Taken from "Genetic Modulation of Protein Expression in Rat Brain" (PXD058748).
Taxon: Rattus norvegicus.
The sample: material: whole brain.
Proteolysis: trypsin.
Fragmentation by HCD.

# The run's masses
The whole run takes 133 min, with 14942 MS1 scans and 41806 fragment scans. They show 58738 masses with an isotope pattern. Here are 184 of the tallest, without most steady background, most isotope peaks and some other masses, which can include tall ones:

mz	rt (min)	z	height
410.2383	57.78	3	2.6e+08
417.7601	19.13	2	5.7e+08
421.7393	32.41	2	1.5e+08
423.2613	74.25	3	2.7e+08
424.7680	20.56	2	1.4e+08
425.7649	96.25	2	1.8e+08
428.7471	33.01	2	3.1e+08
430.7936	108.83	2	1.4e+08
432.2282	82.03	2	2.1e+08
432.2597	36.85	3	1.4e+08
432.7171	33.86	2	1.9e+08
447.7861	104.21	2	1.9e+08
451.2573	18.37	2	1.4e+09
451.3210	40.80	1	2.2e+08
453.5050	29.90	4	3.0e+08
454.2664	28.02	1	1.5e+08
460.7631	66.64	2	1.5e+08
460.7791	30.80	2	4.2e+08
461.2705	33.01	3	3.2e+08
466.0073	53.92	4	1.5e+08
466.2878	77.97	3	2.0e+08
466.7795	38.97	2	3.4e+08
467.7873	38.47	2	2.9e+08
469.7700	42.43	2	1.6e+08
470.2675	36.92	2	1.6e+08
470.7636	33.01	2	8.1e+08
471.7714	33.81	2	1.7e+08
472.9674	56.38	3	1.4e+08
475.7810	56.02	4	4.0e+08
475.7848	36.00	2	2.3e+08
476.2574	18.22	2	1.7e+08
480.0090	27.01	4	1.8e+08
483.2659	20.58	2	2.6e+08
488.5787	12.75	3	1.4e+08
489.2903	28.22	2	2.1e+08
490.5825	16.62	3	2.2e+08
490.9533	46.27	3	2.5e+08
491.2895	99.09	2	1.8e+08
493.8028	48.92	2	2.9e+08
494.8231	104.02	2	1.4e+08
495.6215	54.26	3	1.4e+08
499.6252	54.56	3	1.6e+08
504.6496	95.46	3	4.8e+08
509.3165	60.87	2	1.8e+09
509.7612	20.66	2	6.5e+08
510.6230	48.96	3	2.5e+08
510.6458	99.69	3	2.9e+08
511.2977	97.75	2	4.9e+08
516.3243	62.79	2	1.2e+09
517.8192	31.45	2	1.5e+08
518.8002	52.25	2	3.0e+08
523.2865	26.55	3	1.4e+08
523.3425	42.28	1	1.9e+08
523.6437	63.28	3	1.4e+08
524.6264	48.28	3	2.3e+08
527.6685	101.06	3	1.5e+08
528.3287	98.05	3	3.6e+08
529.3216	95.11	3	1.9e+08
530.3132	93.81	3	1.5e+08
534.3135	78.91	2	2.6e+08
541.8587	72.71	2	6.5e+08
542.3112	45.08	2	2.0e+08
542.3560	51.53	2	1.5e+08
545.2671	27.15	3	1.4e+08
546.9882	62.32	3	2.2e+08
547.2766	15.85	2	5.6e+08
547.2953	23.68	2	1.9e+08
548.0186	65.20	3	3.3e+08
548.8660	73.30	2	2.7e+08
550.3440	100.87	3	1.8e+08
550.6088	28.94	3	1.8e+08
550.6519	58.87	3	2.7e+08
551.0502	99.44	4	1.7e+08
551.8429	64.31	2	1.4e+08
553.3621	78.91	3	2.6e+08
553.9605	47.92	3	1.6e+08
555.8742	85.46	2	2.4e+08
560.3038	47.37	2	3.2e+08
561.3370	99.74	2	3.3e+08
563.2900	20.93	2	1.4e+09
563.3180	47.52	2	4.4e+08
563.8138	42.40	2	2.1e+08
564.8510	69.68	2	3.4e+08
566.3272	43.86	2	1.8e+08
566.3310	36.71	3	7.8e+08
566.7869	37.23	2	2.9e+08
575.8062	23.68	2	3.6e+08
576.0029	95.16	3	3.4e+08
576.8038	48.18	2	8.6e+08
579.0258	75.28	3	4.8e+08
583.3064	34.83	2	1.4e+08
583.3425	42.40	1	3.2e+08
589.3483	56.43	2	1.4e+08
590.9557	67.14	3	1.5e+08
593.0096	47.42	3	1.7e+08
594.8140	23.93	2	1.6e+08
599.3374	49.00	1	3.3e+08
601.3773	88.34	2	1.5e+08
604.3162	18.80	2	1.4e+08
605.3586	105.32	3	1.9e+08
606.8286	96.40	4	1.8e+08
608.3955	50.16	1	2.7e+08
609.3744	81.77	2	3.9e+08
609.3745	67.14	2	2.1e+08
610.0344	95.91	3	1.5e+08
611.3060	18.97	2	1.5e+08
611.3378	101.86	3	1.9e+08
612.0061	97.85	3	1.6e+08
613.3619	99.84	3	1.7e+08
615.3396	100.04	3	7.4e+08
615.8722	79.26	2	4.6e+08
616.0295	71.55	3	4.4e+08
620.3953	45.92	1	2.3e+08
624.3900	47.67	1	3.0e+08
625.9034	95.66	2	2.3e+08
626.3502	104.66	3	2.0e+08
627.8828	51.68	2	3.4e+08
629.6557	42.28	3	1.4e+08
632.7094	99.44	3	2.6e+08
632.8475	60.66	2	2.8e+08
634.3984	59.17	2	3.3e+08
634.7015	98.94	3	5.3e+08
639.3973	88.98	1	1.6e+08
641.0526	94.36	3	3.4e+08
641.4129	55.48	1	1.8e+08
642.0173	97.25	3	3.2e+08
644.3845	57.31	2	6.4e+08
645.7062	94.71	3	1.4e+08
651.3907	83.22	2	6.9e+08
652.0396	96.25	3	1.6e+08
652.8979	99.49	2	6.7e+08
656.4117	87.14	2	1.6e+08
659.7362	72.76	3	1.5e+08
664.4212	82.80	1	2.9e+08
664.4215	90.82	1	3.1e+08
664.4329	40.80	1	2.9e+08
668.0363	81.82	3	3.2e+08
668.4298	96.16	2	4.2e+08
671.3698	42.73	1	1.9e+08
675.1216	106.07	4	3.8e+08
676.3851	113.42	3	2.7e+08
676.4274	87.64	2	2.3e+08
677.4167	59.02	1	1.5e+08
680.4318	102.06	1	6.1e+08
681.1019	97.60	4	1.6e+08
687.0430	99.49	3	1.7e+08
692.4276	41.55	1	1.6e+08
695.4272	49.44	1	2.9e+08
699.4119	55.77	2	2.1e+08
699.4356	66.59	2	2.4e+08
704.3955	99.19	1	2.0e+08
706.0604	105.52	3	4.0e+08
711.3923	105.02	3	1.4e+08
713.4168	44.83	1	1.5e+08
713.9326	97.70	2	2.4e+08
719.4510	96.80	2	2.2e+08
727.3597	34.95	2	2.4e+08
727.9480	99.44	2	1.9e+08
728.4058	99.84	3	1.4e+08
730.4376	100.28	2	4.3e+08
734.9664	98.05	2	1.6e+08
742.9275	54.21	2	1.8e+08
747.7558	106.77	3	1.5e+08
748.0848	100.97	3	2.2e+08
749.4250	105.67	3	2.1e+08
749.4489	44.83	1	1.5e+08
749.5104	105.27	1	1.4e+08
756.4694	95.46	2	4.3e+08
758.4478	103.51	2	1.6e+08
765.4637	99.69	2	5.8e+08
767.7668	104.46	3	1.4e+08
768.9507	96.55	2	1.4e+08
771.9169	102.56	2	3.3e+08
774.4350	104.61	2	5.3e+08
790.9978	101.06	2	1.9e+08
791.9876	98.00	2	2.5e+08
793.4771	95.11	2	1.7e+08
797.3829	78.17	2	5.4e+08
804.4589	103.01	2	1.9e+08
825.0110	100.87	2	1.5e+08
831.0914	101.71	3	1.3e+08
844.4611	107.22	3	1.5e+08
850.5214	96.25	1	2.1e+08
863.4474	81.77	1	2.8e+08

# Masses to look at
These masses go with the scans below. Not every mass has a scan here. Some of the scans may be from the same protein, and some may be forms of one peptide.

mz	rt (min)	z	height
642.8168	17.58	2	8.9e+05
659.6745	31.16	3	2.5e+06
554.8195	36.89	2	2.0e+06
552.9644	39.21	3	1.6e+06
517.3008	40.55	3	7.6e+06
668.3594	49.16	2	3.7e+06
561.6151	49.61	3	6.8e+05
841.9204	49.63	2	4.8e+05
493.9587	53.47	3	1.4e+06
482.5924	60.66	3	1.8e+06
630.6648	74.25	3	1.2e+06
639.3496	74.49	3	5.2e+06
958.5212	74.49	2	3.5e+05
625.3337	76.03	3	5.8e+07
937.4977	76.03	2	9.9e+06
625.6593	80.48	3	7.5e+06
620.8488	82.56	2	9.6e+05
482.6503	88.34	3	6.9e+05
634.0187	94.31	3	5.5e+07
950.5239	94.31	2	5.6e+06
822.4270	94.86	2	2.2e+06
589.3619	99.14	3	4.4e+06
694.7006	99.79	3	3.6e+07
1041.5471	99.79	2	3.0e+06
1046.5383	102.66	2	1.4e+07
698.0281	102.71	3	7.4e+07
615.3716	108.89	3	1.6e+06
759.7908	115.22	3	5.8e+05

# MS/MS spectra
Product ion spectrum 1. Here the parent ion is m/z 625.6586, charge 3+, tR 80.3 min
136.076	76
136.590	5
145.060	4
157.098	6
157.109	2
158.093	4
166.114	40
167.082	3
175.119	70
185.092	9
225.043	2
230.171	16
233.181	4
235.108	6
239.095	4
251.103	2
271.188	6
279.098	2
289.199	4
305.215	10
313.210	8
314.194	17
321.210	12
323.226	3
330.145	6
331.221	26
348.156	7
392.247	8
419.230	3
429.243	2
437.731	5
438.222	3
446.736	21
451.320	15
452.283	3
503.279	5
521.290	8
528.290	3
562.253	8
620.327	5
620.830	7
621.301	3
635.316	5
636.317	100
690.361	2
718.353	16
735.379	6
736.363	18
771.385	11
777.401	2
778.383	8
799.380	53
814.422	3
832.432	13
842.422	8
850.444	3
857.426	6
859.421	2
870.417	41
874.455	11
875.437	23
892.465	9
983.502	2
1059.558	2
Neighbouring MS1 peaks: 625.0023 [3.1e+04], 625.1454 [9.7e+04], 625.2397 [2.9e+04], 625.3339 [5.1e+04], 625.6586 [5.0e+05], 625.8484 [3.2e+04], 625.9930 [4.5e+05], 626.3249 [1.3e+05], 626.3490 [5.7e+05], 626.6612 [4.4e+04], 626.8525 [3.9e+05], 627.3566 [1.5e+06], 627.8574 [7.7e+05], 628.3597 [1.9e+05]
Top hit: (+304.21)-SEDYALPSYVDRR, 0.99
Source protein: Cytochrome c oxidase subunit 4 isoform 1, mitochondrial (Cox4i1, P10888)
Identified fragments:
- imm. Y, 136.076
- int PS-CO, 157.098
- y(1)-H2O, 157.109
- y(1)-NH3, 158.093
- y(2)++, 166.114
- int PS-H2O, 167.082
- y(1), 175.119
- int PS, 185.092
- int YA, 235.108
- int SY, 251.103
- int DY, 279.098
- intact tag, 305.215
- y(2)-H2O, 313.210
- y(2)-NH3, 314.194
- int PSY-H2O, 330.145
- y(2), 331.221
- int PSY, 348.156
- b(1), 392.247
- y(7)-H2O++, 437.731
- y(7)-NH3++, 438.222
- y(7)++, 446.736
- y(8)++, 503.279
- b(2), 521.290
- y(4)-NH3, 528.290
- int PSYVD, 562.253
- y(10)++, 620.327
- y(10)++ M+1, 620.830
- b(3), 636.317
- int PSYVDR, 718.353
- a(4), 771.385
- y(6)-H2O, 777.401
- y(6)-NH3, 778.383
- b(4), 799.380
- b(12)-NH3++, 842.422
- b(5), 870.417
- y(7)-H2O, 874.455
- y(7)-NH3, 875.437
- y(7), 892.465
- b(6), 983.502
- y(9)-NH3, 1059.558

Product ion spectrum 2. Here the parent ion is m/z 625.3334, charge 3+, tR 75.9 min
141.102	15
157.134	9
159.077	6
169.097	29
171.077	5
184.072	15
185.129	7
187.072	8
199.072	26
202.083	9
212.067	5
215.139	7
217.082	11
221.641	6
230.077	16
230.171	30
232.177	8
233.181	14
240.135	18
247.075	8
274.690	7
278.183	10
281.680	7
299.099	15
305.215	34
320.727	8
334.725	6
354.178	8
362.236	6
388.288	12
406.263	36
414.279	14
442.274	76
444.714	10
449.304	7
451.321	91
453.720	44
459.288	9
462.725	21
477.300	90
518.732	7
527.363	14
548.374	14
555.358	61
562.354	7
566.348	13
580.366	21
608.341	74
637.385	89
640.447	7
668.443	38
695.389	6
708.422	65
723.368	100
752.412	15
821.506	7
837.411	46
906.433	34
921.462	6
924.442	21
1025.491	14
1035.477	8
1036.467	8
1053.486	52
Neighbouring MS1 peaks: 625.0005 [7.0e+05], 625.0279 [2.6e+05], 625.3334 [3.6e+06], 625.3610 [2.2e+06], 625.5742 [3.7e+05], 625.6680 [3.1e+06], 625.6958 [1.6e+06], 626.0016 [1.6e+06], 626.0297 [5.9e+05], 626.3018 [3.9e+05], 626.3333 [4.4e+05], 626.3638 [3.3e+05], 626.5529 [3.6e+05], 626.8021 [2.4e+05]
Top hit: (+304.21)-TAMDNSEIAGEK(+304.21), 0.99
Source protein: MICOS complex subunit MIC60 (Immt, A0A8I6A9C1)
Identified fragments:
- int IA-CO, 157.134
- int GE-CO, 159.077
- int NS-H2O, 184.072
- int IA, 185.129
- int GE, 187.072
- int SE-H2O, 199.072
- int NS, 202.083
- int SE, 217.082
- int DN, 230.077
- int MD, 247.075
- y(2)-H2O++, 281.680
- intact tag, 305.215
- b(1), 406.263
- a(2), 449.304
- y(1), 451.321
- b(2)-H2O, 459.288
- b(2), 477.300
- y(2)-H2O, 562.354
- y(2), 580.366
- b(3), 608.341
- y(3), 637.385
- y(4), 708.422
- b(4), 723.368
- y(5), 821.506
- b(5), 837.411
- b(6)-H2O, 906.433
- b(6), 924.442
- a(7), 1025.491
- b(7)-H2O, 1035.477
- b(7)-NH3, 1036.467
- b(7), 1053.486

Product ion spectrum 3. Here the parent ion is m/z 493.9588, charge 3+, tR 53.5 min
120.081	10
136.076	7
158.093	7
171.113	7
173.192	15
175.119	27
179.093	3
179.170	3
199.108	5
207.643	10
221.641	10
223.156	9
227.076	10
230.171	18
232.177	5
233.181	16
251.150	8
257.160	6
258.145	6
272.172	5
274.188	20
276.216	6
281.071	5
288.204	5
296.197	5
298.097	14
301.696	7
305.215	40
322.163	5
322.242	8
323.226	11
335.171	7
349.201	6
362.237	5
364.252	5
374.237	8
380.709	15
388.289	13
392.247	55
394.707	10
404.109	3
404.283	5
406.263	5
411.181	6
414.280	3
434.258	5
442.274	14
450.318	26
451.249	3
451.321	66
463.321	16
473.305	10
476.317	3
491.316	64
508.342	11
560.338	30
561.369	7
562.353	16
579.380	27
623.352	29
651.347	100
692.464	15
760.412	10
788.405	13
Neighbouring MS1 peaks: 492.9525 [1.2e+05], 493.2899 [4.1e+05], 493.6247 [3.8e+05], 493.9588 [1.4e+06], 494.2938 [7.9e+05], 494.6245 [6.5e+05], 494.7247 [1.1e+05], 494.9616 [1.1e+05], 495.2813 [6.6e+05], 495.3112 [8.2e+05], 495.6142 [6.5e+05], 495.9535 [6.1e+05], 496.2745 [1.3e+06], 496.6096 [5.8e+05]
Top hit: (+304.21)-SVC(+57.02)HLQK(+304.21), 0.95
Source protein: Annexin A2 (Anxa2, Q07936)
Identified fragments:
- int HL-CO, 223.156
- int HL, 251.150
- int C(+57.02)H, 298.097
- intact tag, 305.215
- a(1), 364.252
- b(1), 392.247
- b(4)++, 394.707
- int C(+57.02)HL, 411.181
- b(5)++, 451.249
- y(1), 451.321
- a(2), 463.321
- b(2)-H2O, 473.305
- b(2), 491.316
- y(2)-H2O, 561.369
- y(2)-NH3, 562.353
- y(2), 579.380
- a(3), 623.352
- b(3), 651.347
- y(3), 692.464
- a(4), 760.412
- b(4), 788.405

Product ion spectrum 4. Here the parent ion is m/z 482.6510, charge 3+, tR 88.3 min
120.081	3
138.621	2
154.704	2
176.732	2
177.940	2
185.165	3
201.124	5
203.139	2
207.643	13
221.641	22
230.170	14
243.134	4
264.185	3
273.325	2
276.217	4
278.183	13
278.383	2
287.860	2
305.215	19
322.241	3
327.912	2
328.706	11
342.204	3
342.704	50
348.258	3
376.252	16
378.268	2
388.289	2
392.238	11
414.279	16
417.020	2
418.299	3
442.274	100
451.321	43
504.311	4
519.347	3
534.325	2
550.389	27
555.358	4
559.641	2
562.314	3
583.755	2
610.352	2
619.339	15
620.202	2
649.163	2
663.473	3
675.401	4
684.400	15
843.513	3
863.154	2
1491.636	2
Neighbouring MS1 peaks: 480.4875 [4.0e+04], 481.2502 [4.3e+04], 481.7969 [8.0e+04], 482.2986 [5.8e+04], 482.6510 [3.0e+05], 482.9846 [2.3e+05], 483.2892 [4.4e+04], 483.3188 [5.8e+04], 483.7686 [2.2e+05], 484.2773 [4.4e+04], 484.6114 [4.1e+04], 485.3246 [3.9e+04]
Top hit: (+304.21)-HIEVIVK(+304.21), 0.95
Source protein: Sorting nexin 14 (Snx14, A0A8I6AT69)
Identified fragments:
- b(1)++, 221.641
- int IE, 243.134
- b(2)++, 278.183
- intact tag, 305.215
- int IEV, 342.204
- b(3)++, 342.704
- b(4)++, 392.238
- a(1), 414.279
- b(1), 442.274
- y(1), 451.321
- y(2), 550.389
- b(2), 555.358
- y(3), 663.473
- b(3), 684.400

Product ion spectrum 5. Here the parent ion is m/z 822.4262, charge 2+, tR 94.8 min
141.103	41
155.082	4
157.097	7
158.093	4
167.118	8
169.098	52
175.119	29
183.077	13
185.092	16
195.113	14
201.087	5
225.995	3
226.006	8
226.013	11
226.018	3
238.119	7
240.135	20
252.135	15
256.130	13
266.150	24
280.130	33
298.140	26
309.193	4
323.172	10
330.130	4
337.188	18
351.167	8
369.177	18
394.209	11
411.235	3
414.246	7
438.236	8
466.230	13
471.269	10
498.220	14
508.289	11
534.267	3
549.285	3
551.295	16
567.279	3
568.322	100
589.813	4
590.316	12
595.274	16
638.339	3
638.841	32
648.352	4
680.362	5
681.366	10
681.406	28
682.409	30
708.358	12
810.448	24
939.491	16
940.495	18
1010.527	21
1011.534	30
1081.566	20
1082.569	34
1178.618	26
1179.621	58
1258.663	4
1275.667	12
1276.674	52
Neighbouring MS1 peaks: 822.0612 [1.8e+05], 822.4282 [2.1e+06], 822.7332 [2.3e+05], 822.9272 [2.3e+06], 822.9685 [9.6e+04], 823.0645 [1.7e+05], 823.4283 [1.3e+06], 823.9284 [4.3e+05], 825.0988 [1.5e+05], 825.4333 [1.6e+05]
Top hit: (+42.01)-ASPAPPAAEELPGPAAR, 0.99
Source protein: G-protein-signaling modulator 1 (Gpsm1, Q9R080)
Identified fragments:
- int PA-CO, 141.103
- int PG, 155.082
- int SP-CO, 157.097
- y(1)-NH3, 158.093
- int PP-CO, 167.118
- int PA, 169.098
- y(1), 175.119
- b(2)-H2O, 183.077
- int SP, 185.092
- int PP, 195.113
- b(2), 201.087
- int SPA-H2O, 238.119
- int PAA, 240.135
- int PGP, 252.135
- int SPA, 256.130
- int PAP, 266.150
- b(3)-H2O, 280.130
- b(3), 298.140
- int PGPA, 323.172
- int AEE, 330.130
- int APPA, 337.188
- b(4)-H2O, 351.167
- b(4), 369.177
- int PGPAA, 394.209
- y(4), 414.246
- a(5), 438.236
- b(5), 466.230
- y(5), 471.269
- int PAAEE, 498.220
- y(6)-NH3, 551.295
- y(6), 568.322
- y(12)++, 589.813
- int PPAAEE, 595.274
- y(13)++, 638.339
- y(7), 681.406
- y(8), 810.448
- y(9), 939.491
- y(9) M+1, 940.495
- y(10), 1010.527
- y(11), 1081.566
- y(12), 1178.618
- y(13), 1275.667

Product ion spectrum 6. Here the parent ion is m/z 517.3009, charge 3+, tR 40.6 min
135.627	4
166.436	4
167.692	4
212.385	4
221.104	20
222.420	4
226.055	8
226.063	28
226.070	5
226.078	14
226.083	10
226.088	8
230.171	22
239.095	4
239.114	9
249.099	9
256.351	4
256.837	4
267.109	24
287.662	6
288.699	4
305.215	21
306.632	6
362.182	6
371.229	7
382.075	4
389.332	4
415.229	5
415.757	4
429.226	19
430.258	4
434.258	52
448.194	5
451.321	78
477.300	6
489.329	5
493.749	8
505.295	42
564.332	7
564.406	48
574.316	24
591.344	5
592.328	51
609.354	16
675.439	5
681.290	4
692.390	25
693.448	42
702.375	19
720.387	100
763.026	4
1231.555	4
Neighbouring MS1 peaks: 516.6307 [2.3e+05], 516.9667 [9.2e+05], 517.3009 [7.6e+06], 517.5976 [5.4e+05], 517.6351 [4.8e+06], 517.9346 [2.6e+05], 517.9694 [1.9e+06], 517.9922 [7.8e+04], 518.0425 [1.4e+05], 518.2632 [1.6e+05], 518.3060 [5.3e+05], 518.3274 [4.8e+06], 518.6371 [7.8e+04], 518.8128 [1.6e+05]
Top hit: (+304.21)-EASQHEIK(+304.21), 0.99
Source protein: PTPRF interacting protein alpha 2 (Ppfia2, A0A8I6AM56)
Identified fragments:
- int HE-CO, 239.114
- int HE-H2O, 249.099
- int HE, 267.109
- intact tag, 305.215
- y(4)++, 415.757
- b(5)++, 429.226
- b(1), 434.258
- y(1), 451.321
- a(2), 477.300
- b(6)++, 493.749
- b(2), 505.295
- a(3), 564.332
- y(2), 564.406
- b(3)-H2O, 574.316
- b(3), 592.328
- y(3)-H2O, 675.439
- a(4), 692.390
- y(3), 693.448
- b(4)-H2O, 702.375
- b(4), 720.387

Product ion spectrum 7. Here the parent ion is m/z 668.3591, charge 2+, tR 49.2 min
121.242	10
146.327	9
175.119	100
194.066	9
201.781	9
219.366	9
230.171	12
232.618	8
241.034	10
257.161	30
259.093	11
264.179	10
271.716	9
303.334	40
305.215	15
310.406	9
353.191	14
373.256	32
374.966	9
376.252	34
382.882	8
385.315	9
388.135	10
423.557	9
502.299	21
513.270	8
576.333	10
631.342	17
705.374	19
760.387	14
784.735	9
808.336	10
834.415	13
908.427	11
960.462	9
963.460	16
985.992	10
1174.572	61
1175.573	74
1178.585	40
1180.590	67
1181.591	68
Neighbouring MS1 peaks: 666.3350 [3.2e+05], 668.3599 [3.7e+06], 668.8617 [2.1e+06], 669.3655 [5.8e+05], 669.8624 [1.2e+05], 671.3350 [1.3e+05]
Top hit: (+304.21)-AAEEEEVVR, 0.99
Source protein: Diacylglycerol kinase (Dgkz, A0A8I6GM44)
Identified fragments:
- y(1), 175.119
- y(2)-NH3, 257.161
- intact tag, 305.215
- y(3), 373.256
- b(1), 376.252
- int EEE, 388.135
- y(4), 502.299
- b(3), 576.333
- y(5), 631.342
- b(4), 705.374
- y(6), 760.387
- b(5), 834.415
- y(8), 960.462
- b(6), 963.460

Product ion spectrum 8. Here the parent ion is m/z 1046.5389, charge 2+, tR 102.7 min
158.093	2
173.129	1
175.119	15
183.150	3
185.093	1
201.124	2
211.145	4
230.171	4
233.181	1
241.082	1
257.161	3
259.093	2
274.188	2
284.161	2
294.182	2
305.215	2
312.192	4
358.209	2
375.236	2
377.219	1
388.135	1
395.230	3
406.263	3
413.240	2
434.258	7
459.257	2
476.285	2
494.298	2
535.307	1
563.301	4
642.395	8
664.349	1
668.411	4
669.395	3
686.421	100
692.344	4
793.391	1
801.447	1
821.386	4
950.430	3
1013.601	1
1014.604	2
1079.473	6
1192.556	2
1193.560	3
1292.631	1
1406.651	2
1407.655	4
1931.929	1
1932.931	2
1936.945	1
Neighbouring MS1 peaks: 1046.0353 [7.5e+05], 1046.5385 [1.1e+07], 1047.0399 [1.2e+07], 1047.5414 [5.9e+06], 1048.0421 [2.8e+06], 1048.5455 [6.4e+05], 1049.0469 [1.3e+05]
Top hit: (+304.21)-EEEEEELVDPLTTVR, 0.99
Source protein: Cytochrome b-c1 complex subunit 6, mitochondrial (Uqcrh, Q5M9I5)
Identified fragments:
- y(1)-NH3, 158.093
- int TV-CO, 173.129
- y(1), 175.119
- int PL-CO, 183.150
- int TV, 201.124
- int PL, 211.145
- int EE-H2O, 241.082
- y(2)-NH3, 257.161
- int EE, 259.093
- y(2), 274.188
- int PLT-H2O, 294.182
- intact tag, 305.215
- int PLT, 312.192
- y(3)-NH3, 358.209
- y(3), 375.236
- int EEE, 388.135
- a(1), 406.263
- int PLTT, 413.240
- b(1), 434.258
- y(4)-NH3, 459.257
- y(4), 476.285
- a(2), 535.307
- b(2), 563.301
- a(3), 664.349
- y(6)-H2O, 668.411
- y(6)-NH3, 669.395
- y(6), 686.421
- b(3), 692.344
- a(4), 793.391
- y(7), 801.447
- b(4), 821.386
- b(5), 950.430
- y(9), 1013.601
- b(6), 1079.473
- b(7), 1192.556
- b(7) M+1, 1193.560
- b(9), 1406.651
- b(9) M+1, 1407.655

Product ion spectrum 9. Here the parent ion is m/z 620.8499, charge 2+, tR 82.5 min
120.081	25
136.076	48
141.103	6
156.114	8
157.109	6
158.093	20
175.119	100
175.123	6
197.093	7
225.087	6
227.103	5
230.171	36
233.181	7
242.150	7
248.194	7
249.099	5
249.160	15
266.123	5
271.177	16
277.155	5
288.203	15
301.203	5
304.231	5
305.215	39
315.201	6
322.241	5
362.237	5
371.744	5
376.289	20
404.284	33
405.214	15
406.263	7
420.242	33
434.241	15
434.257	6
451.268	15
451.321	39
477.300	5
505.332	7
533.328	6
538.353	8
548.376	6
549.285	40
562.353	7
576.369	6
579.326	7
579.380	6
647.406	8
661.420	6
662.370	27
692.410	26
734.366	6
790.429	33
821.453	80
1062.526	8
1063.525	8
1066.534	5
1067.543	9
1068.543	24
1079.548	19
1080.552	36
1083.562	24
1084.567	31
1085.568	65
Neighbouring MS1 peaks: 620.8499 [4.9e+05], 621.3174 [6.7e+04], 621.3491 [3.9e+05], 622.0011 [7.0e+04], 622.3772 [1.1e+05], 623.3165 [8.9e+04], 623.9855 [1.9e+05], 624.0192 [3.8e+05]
Top hit: (+304.21)-DELQYLR, 0.99
Source protein: Sorting nexin 14 (Snx14, A0A8I6AT69)
Identified fragments:
- imm. Y, 136.076
- y(1)-H2O, 157.109
- y(1)-NH3, 158.093
- y(1), 175.119
- int LQ, 242.150
- int YL-CO, 249.160
- y(2)-NH3, 271.177
- int YL, 277.155
- y(2), 288.203
- intact tag, 305.215
- int LQY, 405.214
- b(1), 420.242
- y(3)-NH3, 434.241
- y(3), 451.268
- b(2), 549.285
- y(4), 579.326
- b(3), 662.370
- y(5), 692.410
- b(4), 790.429
- y(6), 821.453

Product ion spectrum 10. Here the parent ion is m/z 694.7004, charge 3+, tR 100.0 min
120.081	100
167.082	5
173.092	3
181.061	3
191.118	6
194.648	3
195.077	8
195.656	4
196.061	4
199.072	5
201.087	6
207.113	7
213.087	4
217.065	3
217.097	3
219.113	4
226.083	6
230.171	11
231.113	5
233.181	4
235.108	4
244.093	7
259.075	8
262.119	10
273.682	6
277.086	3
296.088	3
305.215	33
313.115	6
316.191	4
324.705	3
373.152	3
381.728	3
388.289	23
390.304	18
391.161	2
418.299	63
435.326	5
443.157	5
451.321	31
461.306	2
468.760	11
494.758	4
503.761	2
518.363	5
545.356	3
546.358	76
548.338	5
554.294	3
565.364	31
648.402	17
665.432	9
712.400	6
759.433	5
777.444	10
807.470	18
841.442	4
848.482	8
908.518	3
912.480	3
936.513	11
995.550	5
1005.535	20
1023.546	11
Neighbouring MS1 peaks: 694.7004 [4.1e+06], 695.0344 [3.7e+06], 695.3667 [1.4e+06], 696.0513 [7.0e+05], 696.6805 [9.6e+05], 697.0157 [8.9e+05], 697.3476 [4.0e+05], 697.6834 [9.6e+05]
Top hit: (+304.21)-IQFNESFAEM(+15.99)NK(+304.21), 0.99
Source protein: Cytochrome c oxidase subunit 4 isoform 1, mitochondrial (Cox4i1, P10888)
Identified fragments:
- imm. F, 120.081
- int AE-CO, 173.092
- int FA-CO, 191.118
- int AE, 201.087
- int SF-CO, 207.113
- int SF-H2O, 217.097
- int FA, 219.113
- int NE-H2O, 226.083
- int SF, 235.108
- int NE, 244.093
- int EM(+15.99)-H2O, 259.075
- int FN, 262.119
- int EM(+15.99), 277.086
- intact tag, 305.215
- int FNE-H2O, 373.152
- a(1), 390.304
- int FNE, 391.161
- b(1), 418.299
- y(1), 451.321
- a(2), 518.363
- b(2), 546.358
- y(2)-NH3, 548.338
- y(2), 565.364
- y(3)-CH4SO, 648.402
- a(3), 665.432
- y(3), 712.400
- y(4)-CH4SO, 777.444
- b(4), 807.470
- y(4), 841.442
- y(5)-CH4SO, 848.482
- a(5), 908.518
- y(5), 912.480
- b(5), 936.513
- a(6), 995.550
- b(6)-H2O, 1005.535
- b(6), 1023.546

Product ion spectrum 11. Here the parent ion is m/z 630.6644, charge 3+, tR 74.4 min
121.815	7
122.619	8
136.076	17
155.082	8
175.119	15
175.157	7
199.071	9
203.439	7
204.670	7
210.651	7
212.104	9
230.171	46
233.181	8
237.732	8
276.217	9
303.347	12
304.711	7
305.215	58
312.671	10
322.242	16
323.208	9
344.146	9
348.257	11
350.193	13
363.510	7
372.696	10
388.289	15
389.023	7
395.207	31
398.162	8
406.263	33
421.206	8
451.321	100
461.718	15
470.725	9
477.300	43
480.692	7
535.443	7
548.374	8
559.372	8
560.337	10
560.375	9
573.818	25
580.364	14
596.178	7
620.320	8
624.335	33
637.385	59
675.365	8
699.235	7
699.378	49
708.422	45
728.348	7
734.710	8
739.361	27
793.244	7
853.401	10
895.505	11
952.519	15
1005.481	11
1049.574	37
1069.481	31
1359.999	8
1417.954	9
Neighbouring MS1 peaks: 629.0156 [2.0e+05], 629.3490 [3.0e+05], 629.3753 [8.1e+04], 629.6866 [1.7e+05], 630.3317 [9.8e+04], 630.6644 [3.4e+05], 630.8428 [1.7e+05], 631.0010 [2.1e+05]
Against scan 2, the neutral mass is about 15.99 Da heavier. The peaks in common include scan 2's b(1), b(2), y(1), y(2), y(3) and y(4). Shifted by that mass: scan 2's b(3) to 624.335, b(4) to 739.361, b(5) to 853.401, b(7) to 1069.481.
Top hit: (+304.21)-TAM(+15.99)DNSEIAGEK(+304.21), 0.99
Source protein: MICOS complex subunit MIC60 (Immt, A0A8I6A9C1)
Identified fragments:
- intact tag, 305.215
- b(1), 406.263
- y(1), 451.321
- b(2), 477.300
- b(3)-CH4SO, 560.337
- y(2), 580.364
- b(3), 624.335
- y(3), 637.385
- b(4)-CH4SO, 675.365
- y(4), 708.422
- b(4), 739.361
- b(5), 853.401
- b(7)-CH4SO, 1005.481
- b(7), 1069.481

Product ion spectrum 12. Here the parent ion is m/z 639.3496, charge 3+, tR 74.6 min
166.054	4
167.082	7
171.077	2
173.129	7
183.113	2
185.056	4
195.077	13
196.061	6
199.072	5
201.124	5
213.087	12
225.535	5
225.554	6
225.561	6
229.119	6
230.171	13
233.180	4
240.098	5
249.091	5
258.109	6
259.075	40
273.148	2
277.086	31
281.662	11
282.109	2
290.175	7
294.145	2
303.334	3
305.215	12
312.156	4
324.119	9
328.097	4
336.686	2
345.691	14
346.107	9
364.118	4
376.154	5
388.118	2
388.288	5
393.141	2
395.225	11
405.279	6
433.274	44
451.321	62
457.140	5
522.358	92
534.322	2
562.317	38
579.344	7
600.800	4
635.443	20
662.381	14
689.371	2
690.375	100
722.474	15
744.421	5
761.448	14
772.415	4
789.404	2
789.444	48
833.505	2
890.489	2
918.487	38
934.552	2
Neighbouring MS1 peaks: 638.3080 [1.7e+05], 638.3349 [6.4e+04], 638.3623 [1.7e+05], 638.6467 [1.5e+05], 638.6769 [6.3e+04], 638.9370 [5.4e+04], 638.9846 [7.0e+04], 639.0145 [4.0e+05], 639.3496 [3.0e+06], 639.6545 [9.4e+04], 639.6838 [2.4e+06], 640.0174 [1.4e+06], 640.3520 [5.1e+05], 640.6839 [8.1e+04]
Top hit: (+304.21)-QEQVEM(+15.99)ESLAK(+304.21), 0.99
Source protein: MICOS complex subunit MIC60 (Immt, A0A8I6A9C1)
Identified fragments:
- int SL-CO, 173.129
- int SL-H2O, 183.113
- int SL, 201.124
- int VE, 229.119
- int EQ-H2O, 240.098
- int EM(+15.99)-CO, 249.091
- int EQ, 258.109
- int EM(+15.99)-H2O, 259.075
- int EM(+15.99), 277.086
- intact tag, 305.215
- int M(+15.99)ES-H2O, 346.107
- int M(+15.99)ES, 364.118
- int VEM(+15.99), 376.154
- a(1), 405.279
- b(1), 433.274
- y(1), 451.321
- y(2), 522.358
- a(2), 534.322
- b(2), 562.317
- y(3), 635.443
- a(3), 662.381
- b(3), 690.375
- y(4), 722.474
- a(4), 761.448
- b(4)-NH3, 772.415
- b(4), 789.444
- y(5)-H2O, 833.505
- a(5), 890.489
- b(5), 918.487
- y(6)-CH4SO, 934.552

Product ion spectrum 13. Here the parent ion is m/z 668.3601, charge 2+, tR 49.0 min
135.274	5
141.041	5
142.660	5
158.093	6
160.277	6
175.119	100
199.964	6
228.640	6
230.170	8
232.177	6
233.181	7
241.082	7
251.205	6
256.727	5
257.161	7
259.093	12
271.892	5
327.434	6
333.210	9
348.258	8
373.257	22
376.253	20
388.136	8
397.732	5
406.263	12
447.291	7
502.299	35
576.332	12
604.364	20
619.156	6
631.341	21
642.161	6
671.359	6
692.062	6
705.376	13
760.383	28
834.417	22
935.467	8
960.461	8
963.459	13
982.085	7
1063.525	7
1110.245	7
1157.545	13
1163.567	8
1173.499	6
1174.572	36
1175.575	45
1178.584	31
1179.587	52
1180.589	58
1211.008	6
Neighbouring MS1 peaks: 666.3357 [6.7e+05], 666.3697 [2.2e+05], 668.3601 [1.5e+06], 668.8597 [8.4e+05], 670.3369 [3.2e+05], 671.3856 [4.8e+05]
The same precursor as scan 7 and at about the same time. Recurring here: that scan's b(5), b(6), y(1), y(3), y(4), y(5), y(6) and y(8).
Top hit: (+304.21)-AAEEEEVVR, 0.99
Source protein: Diacylglycerol kinase (Dgkz, A0A8I6GM44)
Identified fragments:
- y(1)-NH3, 158.093
- y(1), 175.119
- int EE-H2O, 241.082
- y(2)-NH3, 257.161
- int EE, 259.093
- a(1), 348.258
- y(3), 373.257
- b(1), 376.253
- int EEE, 388.136
- b(2), 447.291
- y(4), 502.299
- b(3), 576.332
- y(5), 631.341
- b(4), 705.376
- y(6), 760.383
- b(5), 834.417
- a(6), 935.467
- y(8), 960.461
- b(6), 963.459

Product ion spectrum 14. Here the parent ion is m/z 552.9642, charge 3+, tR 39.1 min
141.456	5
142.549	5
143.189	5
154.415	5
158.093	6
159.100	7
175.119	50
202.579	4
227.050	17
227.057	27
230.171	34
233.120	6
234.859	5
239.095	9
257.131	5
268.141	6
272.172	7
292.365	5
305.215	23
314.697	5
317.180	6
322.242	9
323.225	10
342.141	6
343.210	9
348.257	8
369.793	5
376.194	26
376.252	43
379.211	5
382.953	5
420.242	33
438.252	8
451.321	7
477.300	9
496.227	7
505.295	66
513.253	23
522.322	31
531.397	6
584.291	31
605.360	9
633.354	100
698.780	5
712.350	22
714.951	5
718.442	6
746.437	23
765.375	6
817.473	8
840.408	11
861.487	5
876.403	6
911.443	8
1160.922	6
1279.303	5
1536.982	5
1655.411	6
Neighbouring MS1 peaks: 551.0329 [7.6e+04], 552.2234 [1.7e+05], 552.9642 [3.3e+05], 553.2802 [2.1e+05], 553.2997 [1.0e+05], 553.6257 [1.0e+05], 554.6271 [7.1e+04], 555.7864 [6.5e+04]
Top hit: (+304.21)-AEQLAQQAHSNR, 0.99
Source protein: Corticoliberin (Crh, P01143)
Identified fragments:
- y(1)-NH3, 158.093
- y(1), 175.119
- y(4)++, 257.131
- intact tag, 305.215
- a(1), 348.257
- y(3), 376.194
- b(1), 376.252
- a(2), 477.300
- y(4)-NH3, 496.227
- b(2), 505.295
- y(4), 513.253
- y(5), 584.291
- a(3), 605.360
- b(3), 633.354
- y(6), 712.350
- a(4), 718.442
- b(4), 746.437
- b(5), 817.473
- y(7), 840.408
- y(8), 911.443

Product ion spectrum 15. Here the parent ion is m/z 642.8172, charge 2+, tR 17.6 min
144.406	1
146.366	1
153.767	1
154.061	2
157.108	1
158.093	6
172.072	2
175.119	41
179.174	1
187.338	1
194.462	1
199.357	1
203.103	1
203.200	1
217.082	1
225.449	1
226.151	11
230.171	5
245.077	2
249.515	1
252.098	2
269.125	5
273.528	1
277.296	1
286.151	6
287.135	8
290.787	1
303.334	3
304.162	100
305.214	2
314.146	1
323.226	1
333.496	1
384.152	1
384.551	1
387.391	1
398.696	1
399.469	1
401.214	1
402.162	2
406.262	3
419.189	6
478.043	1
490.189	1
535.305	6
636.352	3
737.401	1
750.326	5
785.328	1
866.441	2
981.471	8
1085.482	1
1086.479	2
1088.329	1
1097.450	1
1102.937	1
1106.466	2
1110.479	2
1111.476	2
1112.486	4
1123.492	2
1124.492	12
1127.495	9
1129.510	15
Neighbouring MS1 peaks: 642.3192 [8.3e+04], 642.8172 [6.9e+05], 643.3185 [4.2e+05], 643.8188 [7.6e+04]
Top hit: (+304.21)-TETTEDER, 0.90
Source protein: 1-phosphatidylinositol 3-phosphate 5-kinase (Pikfyve, A0A8I5YBG1)
Identified fragments:
- y(1)-H2O, 157.108
- y(1)-NH3, 158.093
- y(1), 175.119
- int TT, 203.103
- int ED-CO, 217.082
- int ED, 245.077
- y(2)-H2O, 286.151
- y(2)-NH3, 287.135
- y(2), 304.162
- intact tag, 305.214
- y(3)-NH3, 402.162
- b(1), 406.262
- y(3), 419.189
- b(2), 535.305
- b(3), 636.352
- b(4), 737.401
- y(6), 750.326
- b(5), 866.441
- b(6), 981.471

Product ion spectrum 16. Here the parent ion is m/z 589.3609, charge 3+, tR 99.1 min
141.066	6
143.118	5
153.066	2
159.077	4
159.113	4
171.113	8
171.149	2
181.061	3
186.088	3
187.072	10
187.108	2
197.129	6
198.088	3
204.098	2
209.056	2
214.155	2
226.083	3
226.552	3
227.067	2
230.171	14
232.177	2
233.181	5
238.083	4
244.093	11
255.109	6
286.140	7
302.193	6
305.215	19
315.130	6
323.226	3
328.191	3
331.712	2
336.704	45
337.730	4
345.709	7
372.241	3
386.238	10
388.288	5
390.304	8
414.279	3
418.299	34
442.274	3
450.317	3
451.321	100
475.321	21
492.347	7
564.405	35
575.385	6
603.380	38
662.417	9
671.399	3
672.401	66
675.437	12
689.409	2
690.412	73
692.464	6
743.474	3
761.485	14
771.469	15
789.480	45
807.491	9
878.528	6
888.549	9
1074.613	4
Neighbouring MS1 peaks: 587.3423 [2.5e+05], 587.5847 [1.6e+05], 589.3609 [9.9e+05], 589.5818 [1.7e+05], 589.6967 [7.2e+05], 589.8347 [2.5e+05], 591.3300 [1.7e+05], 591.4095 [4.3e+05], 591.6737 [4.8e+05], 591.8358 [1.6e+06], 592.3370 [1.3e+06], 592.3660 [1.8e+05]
Top hit: (+304.21)-LGQSVVADQLK(+304.21), 0.99
Source protein: Adenylate cyclase type 9 (Adcy9, M0R5U4)
Identified fragments:
- int VA-CO, 143.118
- int AD-CO, 159.077
- int SV-CO, 159.113
- int VA, 171.113
- int GQ, 186.088
- int AD, 187.072
- int SV, 187.108
- int DQ, 244.093
- int VAD, 286.140
- intact tag, 305.215
- int ADQ, 315.130
- a(1), 390.304
- b(1), 418.299
- y(1), 451.321
- b(2), 475.321
- y(2), 564.405
- a(3), 575.385
- b(3), 603.380
- a(4), 662.417
- b(4)-H2O, 672.401
- y(3)-NH3, 675.437
- b(4), 690.412
- y(3), 692.464
- a(5), 761.485
- b(5)-H2O, 771.469
- b(5), 789.480
- y(4), 807.491
- y(5), 878.528
- b(6), 888.549
- b(8), 1074.613

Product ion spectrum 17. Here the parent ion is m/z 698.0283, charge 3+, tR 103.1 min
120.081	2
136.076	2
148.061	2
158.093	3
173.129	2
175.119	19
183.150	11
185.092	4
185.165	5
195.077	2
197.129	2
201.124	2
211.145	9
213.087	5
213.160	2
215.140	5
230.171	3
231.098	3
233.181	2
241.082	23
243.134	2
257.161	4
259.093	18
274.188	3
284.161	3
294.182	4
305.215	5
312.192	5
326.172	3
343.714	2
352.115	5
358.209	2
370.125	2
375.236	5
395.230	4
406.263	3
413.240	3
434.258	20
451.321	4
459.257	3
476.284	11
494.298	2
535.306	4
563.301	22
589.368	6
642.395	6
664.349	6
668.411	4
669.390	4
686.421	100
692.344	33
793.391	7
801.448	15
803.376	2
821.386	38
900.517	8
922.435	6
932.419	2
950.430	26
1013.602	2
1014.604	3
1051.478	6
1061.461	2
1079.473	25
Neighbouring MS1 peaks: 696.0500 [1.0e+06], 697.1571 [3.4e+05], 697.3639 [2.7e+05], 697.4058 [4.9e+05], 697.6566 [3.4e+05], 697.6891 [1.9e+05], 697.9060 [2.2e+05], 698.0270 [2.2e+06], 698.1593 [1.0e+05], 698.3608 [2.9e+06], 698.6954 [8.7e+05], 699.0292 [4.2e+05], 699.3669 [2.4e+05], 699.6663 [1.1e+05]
The same neutral mass as scan 8, in a different charge state and at about the same time. Recurring here: scan 8's b(6), y(1), y(2), y(3), y(4), y(6), y(7) and y(9).
Top hit: (+304.21)-EEEEEELVDPLTTVR, 0.99
Source protein: Cytochrome b-c1 complex subunit 6, mitochondrial (Uqcrh, Q5M9I5)
Identified fragments:
- y(1)-NH3, 158.093
- int TV-CO, 173.129
- y(1), 175.119
- int PL-CO, 183.150
- int DP-CO, 185.092
- int LV-CO, 185.165
- int LT-H2O, 197.129
- int TV, 201.124
- int PL, 211.145
- int DP, 213.087
- int LV, 213.160
- int LT, 215.140
- int EE-CO, 231.098
- int EE-H2O, 241.082
- int EL, 243.134
- y(2)-NH3, 257.161
- int EE, 259.093
- y(2), 274.188
- int PLT-H2O, 294.182
- intact tag, 305.215
- int PLT, 312.192
- int DPL, 326.172
- y(6)++, 343.714
- y(3)-NH3, 358.209
- y(3), 375.236
- a(1), 406.263
- int PLTT, 413.240
- b(1), 434.258
- y(4)-NH3, 459.257
- y(4), 476.284
- a(2), 535.306
- b(2), 563.301
- y(5), 589.368
- a(3), 664.349
- y(6)-H2O, 668.411
- y(6)-NH3, 669.390
- y(6), 686.421
- b(3), 692.344
- a(4), 793.391
- y(7), 801.448
- b(4)-H2O, 803.376
- b(4), 821.386
- y(8), 900.517
- a(5), 922.435
- b(5)-H2O, 932.419
- b(5), 950.430
- y(9), 1013.602
- a(6), 1051.478
- b(6)-H2O, 1061.461
- b(6), 1079.473

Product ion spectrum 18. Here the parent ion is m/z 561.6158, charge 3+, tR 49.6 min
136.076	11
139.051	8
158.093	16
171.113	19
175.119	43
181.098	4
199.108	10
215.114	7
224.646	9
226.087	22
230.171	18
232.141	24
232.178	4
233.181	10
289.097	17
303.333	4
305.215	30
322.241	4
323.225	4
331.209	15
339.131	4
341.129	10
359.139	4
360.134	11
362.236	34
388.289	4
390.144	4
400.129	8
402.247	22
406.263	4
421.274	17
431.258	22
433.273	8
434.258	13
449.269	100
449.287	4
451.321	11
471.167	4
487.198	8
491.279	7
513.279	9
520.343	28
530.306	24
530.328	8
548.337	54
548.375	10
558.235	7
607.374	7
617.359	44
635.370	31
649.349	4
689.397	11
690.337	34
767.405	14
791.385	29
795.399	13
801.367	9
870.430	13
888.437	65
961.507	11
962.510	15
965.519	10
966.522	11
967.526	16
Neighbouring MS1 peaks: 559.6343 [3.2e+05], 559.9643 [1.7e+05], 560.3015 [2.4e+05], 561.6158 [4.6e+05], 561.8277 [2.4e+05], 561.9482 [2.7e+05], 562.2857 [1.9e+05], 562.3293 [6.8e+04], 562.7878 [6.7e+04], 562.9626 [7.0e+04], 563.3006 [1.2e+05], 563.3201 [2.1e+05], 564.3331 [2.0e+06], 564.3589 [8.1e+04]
Top hit: (+304.21)-GSVSC(+57.02)PTC(+57.02)QAVGR, 0.99
Source protein: Zinc finger protein 512 (Zfp512, A0A8I6A0X6)
Identified fragments:
- y(1)-NH3, 158.093
- int AV, 171.113
- y(1), 175.119
- int PT-H2O, 181.098
- int PT, 199.108
- y(2)-NH3, 215.114
- y(2), 232.141
- int C(+57.02)Q, 289.097
- intact tag, 305.215
- y(3), 331.209
- int C(+57.02)PT-H2O, 341.129
- int C(+57.02)PT, 359.139
- int C(+57.02)QA, 360.134
- b(1), 362.236
- int TC(+57.02)Q, 390.144
- y(4), 402.247
- a(2), 421.274
- b(2)-H2O, 431.258
- b(2), 449.269
- int PTC(+57.02)Q, 487.198
- y(5)-NH3, 513.279
- a(3), 520.343
- y(5), 530.306
- b(3)-H2O, 530.328
- b(3), 548.337
- int PTC(+57.02)QA, 558.235
- a(4), 607.374
- b(4)-H2O, 617.359
- b(4), 635.370
- y(6), 690.337
- a(5), 767.405
- y(7), 791.385
- b(5), 795.399
- y(8)-H2O, 870.430
- y(8), 888.437

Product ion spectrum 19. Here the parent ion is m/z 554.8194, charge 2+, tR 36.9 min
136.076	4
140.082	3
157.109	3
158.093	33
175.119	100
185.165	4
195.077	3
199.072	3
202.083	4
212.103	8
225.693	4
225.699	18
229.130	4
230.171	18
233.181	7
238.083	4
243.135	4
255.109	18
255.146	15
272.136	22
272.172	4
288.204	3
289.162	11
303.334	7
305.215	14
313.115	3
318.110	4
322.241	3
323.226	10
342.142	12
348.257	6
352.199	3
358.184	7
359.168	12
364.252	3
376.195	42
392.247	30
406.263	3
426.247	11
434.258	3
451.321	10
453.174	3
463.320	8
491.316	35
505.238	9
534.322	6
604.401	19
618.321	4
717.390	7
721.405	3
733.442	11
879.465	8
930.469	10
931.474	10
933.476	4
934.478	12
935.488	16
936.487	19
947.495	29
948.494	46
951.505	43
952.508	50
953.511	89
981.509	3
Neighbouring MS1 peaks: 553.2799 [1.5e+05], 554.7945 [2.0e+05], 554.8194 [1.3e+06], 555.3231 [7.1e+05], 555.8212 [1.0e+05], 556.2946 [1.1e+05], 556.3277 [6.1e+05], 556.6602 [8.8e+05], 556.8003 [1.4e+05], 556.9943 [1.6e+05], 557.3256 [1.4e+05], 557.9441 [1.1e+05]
Top hit: (+304.21)-SVIESNR, 0.99
Source protein: Unconventional myosin-IXa (Myo9a, Q9Z1N3)
Identified fragments:
- y(1)-H2O, 157.109
- y(1)-NH3, 158.093
- y(1), 175.119
- y(2)-NH3, 272.136
- y(2), 289.162
- intact tag, 305.215
- y(3)-H2O, 358.184
- y(3)-NH3, 359.168
- a(1), 364.252
- y(3), 376.195
- b(1), 392.247
- a(2), 463.320
- b(2), 491.316
- y(4), 505.238
- b(3), 604.401
- y(5), 618.321
- y(6), 717.390
- b(4), 733.442

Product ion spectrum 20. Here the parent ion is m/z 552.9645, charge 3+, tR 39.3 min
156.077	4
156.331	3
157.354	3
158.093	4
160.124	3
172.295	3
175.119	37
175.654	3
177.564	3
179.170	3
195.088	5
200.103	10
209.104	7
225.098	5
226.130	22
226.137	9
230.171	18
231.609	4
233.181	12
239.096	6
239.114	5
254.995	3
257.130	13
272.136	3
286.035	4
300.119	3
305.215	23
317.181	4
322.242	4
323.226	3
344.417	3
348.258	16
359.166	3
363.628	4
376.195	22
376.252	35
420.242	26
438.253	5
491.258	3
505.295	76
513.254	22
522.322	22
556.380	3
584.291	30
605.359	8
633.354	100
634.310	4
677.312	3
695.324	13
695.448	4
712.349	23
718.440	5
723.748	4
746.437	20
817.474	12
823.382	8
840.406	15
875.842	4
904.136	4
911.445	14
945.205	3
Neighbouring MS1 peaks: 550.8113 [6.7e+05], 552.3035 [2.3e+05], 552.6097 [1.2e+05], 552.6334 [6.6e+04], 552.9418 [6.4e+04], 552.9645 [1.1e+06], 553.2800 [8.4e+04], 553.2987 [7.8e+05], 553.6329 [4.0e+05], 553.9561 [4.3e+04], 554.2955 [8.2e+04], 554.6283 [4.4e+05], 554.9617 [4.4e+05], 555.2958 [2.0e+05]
Same precursor as scan 14 and at about the same time. Recurring here: scan 14's y(1), y(3), y(4), y(4)++, y(5), y(6), y(7) and y(8).
Top hit: (+304.21)-AEQLAQQAHSNR, 0.99
Source protein: Corticoliberin (Crh, P01143)
Identified fragments:
- y(1)-NH3, 158.093
- y(1), 175.119
- int AQ, 200.103
- int AH, 209.104
- int HS, 225.098
- y(4)++, 257.130
- y(2)-NH3, 272.136
- intact tag, 305.215
- a(1), 348.258
- y(3)-NH3, 359.166
- y(3), 376.195
- b(1), 376.252
- b(2), 505.295
- y(4), 513.254
- y(5), 584.291
- a(3), 605.359
- b(3), 633.354
- y(6)-NH3, 695.324
- y(6), 712.349
- a(4), 718.440
- b(4), 746.437
- b(5), 817.474
- y(7)-NH3, 823.382
- y(7), 840.406
- y(8), 911.445

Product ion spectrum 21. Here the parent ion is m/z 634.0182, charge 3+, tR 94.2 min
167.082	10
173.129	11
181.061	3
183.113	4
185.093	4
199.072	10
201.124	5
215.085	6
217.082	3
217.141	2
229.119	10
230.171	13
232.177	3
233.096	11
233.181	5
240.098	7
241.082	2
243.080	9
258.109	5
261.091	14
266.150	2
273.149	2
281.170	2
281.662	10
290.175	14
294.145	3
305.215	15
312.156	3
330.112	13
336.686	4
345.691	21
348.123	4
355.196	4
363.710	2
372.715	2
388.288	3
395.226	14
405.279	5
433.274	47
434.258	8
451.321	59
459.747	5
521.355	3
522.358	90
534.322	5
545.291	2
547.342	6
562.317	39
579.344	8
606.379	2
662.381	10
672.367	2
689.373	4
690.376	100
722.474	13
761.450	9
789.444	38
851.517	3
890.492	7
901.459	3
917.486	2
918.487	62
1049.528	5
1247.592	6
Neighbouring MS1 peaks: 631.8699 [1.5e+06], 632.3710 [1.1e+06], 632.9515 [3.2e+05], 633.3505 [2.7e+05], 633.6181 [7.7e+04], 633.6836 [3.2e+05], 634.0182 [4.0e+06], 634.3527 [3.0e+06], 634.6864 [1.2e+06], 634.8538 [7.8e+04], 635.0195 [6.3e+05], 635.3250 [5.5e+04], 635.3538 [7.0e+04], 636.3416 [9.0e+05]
Compared with scan 12, the neutral mass is about 15.99 Da lighter. The peaks in common include scan 12's b(1), b(2), b(3), b(4), b(5), y(1), y(2) and y(4).
Top hit: (+304.21)-QEQVEMESLAK(+304.21), 0.99
Source protein: MICOS complex subunit MIC60 (Immt, A0A8I6A9C1)
Identified fragments:
- int SL-CO, 173.129
- int SL-H2O, 183.113
- int ES-H2O, 199.072
- int SL, 201.124
- int ES, 217.082
- int VE, 229.119
- int EM-CO, 233.096
- int EQ-H2O, 240.098
- int EM-H2O, 243.080
- int EQ, 258.109
- int EM, 261.091
- intact tag, 305.215
- int MES-H2O, 330.112
- int MES, 348.123
- a(1), 405.279
- b(1), 433.274
- y(1), 451.321
- y(2), 522.358
- a(2), 534.322
- b(2)-NH3, 545.291
- b(2), 562.317
- a(3), 662.381
- b(3)-H2O, 672.367
- b(3), 690.376
- y(4), 722.474
- a(4), 761.450
- b(4), 789.444
- y(5), 851.517
- a(5), 890.492
- b(5)-NH3, 901.459
- b(5), 918.487
- b(6), 1049.528
- b(8)-H2O, 1247.592

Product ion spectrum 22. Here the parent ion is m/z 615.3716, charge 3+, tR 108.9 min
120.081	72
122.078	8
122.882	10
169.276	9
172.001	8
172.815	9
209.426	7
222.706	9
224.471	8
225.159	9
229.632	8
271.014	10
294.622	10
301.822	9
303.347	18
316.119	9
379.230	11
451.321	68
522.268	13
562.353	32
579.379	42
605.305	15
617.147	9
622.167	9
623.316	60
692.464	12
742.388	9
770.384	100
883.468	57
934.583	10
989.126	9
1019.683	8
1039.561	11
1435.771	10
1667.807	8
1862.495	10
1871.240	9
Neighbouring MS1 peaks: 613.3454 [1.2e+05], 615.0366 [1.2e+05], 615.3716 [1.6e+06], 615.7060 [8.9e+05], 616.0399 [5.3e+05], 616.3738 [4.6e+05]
Top hit: (+304.21)-GC(+57.02)TFLVGLIQK(+304.21), 0.99
Source protein: Calpain-2 catalytic subunit (Capn2, Q07009)
Identified fragments:
- imm. F, 120.081
- y(1), 451.321
- b(2), 522.268
- y(2)-NH3, 562.353
- y(2), 579.379
- b(3)-H2O, 605.305
- b(3), 623.316
- y(3), 692.464
- a(4), 742.388
- b(4), 770.384
- b(5), 883.468
- b(7), 1039.561

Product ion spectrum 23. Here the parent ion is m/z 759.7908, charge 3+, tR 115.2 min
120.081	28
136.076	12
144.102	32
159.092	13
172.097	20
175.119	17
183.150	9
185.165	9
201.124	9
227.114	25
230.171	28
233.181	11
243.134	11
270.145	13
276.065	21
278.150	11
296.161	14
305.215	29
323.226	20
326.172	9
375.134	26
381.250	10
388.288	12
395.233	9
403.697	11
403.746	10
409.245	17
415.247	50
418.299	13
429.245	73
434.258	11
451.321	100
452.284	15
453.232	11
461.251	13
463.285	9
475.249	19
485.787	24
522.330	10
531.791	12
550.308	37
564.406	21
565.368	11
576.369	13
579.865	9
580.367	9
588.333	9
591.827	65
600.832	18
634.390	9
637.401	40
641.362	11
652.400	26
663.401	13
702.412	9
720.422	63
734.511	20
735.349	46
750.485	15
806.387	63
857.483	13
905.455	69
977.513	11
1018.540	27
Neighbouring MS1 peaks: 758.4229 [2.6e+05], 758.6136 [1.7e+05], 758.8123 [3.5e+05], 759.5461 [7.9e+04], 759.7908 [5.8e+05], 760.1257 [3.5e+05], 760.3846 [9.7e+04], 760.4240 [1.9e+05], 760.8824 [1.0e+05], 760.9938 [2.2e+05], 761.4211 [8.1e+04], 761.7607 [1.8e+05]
Top hit: (+304.21)-SALSGHLETVMLGLLK(+304.21), 0.99
Source protein: Annexin A2 (Anxa2, Q07936)
Identified fragments:
- intact tag, 305.215
- b(6)++, 429.245
- y(1), 451.321
- b(2), 463.285
- b(7)++, 485.787
- b(8)++, 550.308
- y(2), 564.406
- b(3), 576.369
- b(9)-H2O++, 591.827
- b(9)++, 600.832
- b(10)-H2O++, 641.362
- b(4), 663.401
- b(5)-H2O, 702.412
- b(5), 720.422
- y(4), 734.511
- b(6), 857.483

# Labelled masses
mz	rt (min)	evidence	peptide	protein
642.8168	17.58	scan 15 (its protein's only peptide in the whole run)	(+304.21)-TETTEDER	Pikfyve (rests on one peptide)
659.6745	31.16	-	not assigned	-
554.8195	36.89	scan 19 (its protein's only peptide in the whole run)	(+304.21)-SVIESNR	Myo9a (rests on one peptide)
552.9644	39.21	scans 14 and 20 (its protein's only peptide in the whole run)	(+304.21)-AEQLAQQAHSNR	Crh (rests on one peptide)
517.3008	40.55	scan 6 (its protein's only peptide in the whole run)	(+304.21)-EASQHEIK(+304.21)	Ppfia2 (rests on one peptide)
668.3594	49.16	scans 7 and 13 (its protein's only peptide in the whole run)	(+304.21)-AAEEEEVVR	Dgkz (rests on one peptide)
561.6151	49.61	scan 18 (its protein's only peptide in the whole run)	(+304.21)-GSVSC(+57.02)PTC(+57.02)QAVGR	Zfp512 (rests on one peptide)
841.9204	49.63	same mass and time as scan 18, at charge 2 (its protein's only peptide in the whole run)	(+304.21)-GSVSC(+57.02)PTC(+57.02)QAVGR	Zfp512 (rests on one peptide)
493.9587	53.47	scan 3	(+304.21)-SVC(+57.02)HLQK(+304.21)	Anxa2
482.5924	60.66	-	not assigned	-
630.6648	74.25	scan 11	(+304.21)-TAM(+15.99)DNSEIAGEK(+304.21)	Immt
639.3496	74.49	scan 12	(+304.21)-QEQVEM(+15.99)ESLAK(+304.21)	Immt
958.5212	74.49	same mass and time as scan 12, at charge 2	(+304.21)-QEQVEM(+15.99)ESLAK(+304.21)	Immt
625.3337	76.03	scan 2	(+304.21)-TAMDNSEIAGEK(+304.21)	Immt
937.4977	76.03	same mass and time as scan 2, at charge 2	(+304.21)-TAMDNSEIAGEK(+304.21)	Immt
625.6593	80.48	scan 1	(+304.21)-SEDYALPSYVDRR	Cox4i1
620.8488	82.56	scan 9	(+304.21)-DELQYLR	Snx14
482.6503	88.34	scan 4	(+304.21)-HIEVIVK(+304.21)	Snx14
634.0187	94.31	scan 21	(+304.21)-QEQVEMESLAK(+304.21)	Immt
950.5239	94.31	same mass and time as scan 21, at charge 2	(+304.21)-QEQVEMESLAK(+304.21)	Immt
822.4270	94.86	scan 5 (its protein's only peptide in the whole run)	(+42.01)-ASPAPPAAEELPGPAAR	Gpsm1 (rests on one peptide)
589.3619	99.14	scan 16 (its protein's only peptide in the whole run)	(+304.21)-LGQSVVADQLK(+304.21)	Adcy9 (rests on one peptide)
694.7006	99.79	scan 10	(+304.21)-IQFNESFAEM(+15.99)NK(+304.21)	Cox4i1
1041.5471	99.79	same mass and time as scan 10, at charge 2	(+304.21)-IQFNESFAEM(+15.99)NK(+304.21)	Cox4i1
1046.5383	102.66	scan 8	(+304.21)-EEEEEELVDPLTTVR	Uqcrh
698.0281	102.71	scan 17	(+304.21)-EEEEEELVDPLTTVR	Uqcrh
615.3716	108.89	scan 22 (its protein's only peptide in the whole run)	(+304.21)-GC(+57.02)TFLVGLIQK(+304.21)	Capn2 (rests on one peptide)
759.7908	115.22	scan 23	(+304.21)-SALSGHLETVMLGLLK(+304.21)	Anxa2

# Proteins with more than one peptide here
- Scans 1 and 10: 2 peptides of Cytochrome c oxidase subunit 4 isoform 1, mitochondrial (Cox4i1, P10888). These scans cover residues 30-42 and 84-95 of its 169 residues.
- Scans 2, 11, 12 and 21: 2 peptides of MICOS complex subunit MIC60 (Immt, A0A8I6A9C1). These scans cover residues 196-206 and 242-253 of its 793 residues.
- Scans 3 and 23: 2 peptides of Annexin A2 (Anxa2, Q07936). These scans cover residues 89-104 and 221-227 of its 339 residues.
- Scans 4 and 9: 2 peptides of Sorting nexin 14 (Snx14, A0A8I6AT69). These scans cover residues 228-234 and 266-272 of its 1011 residues.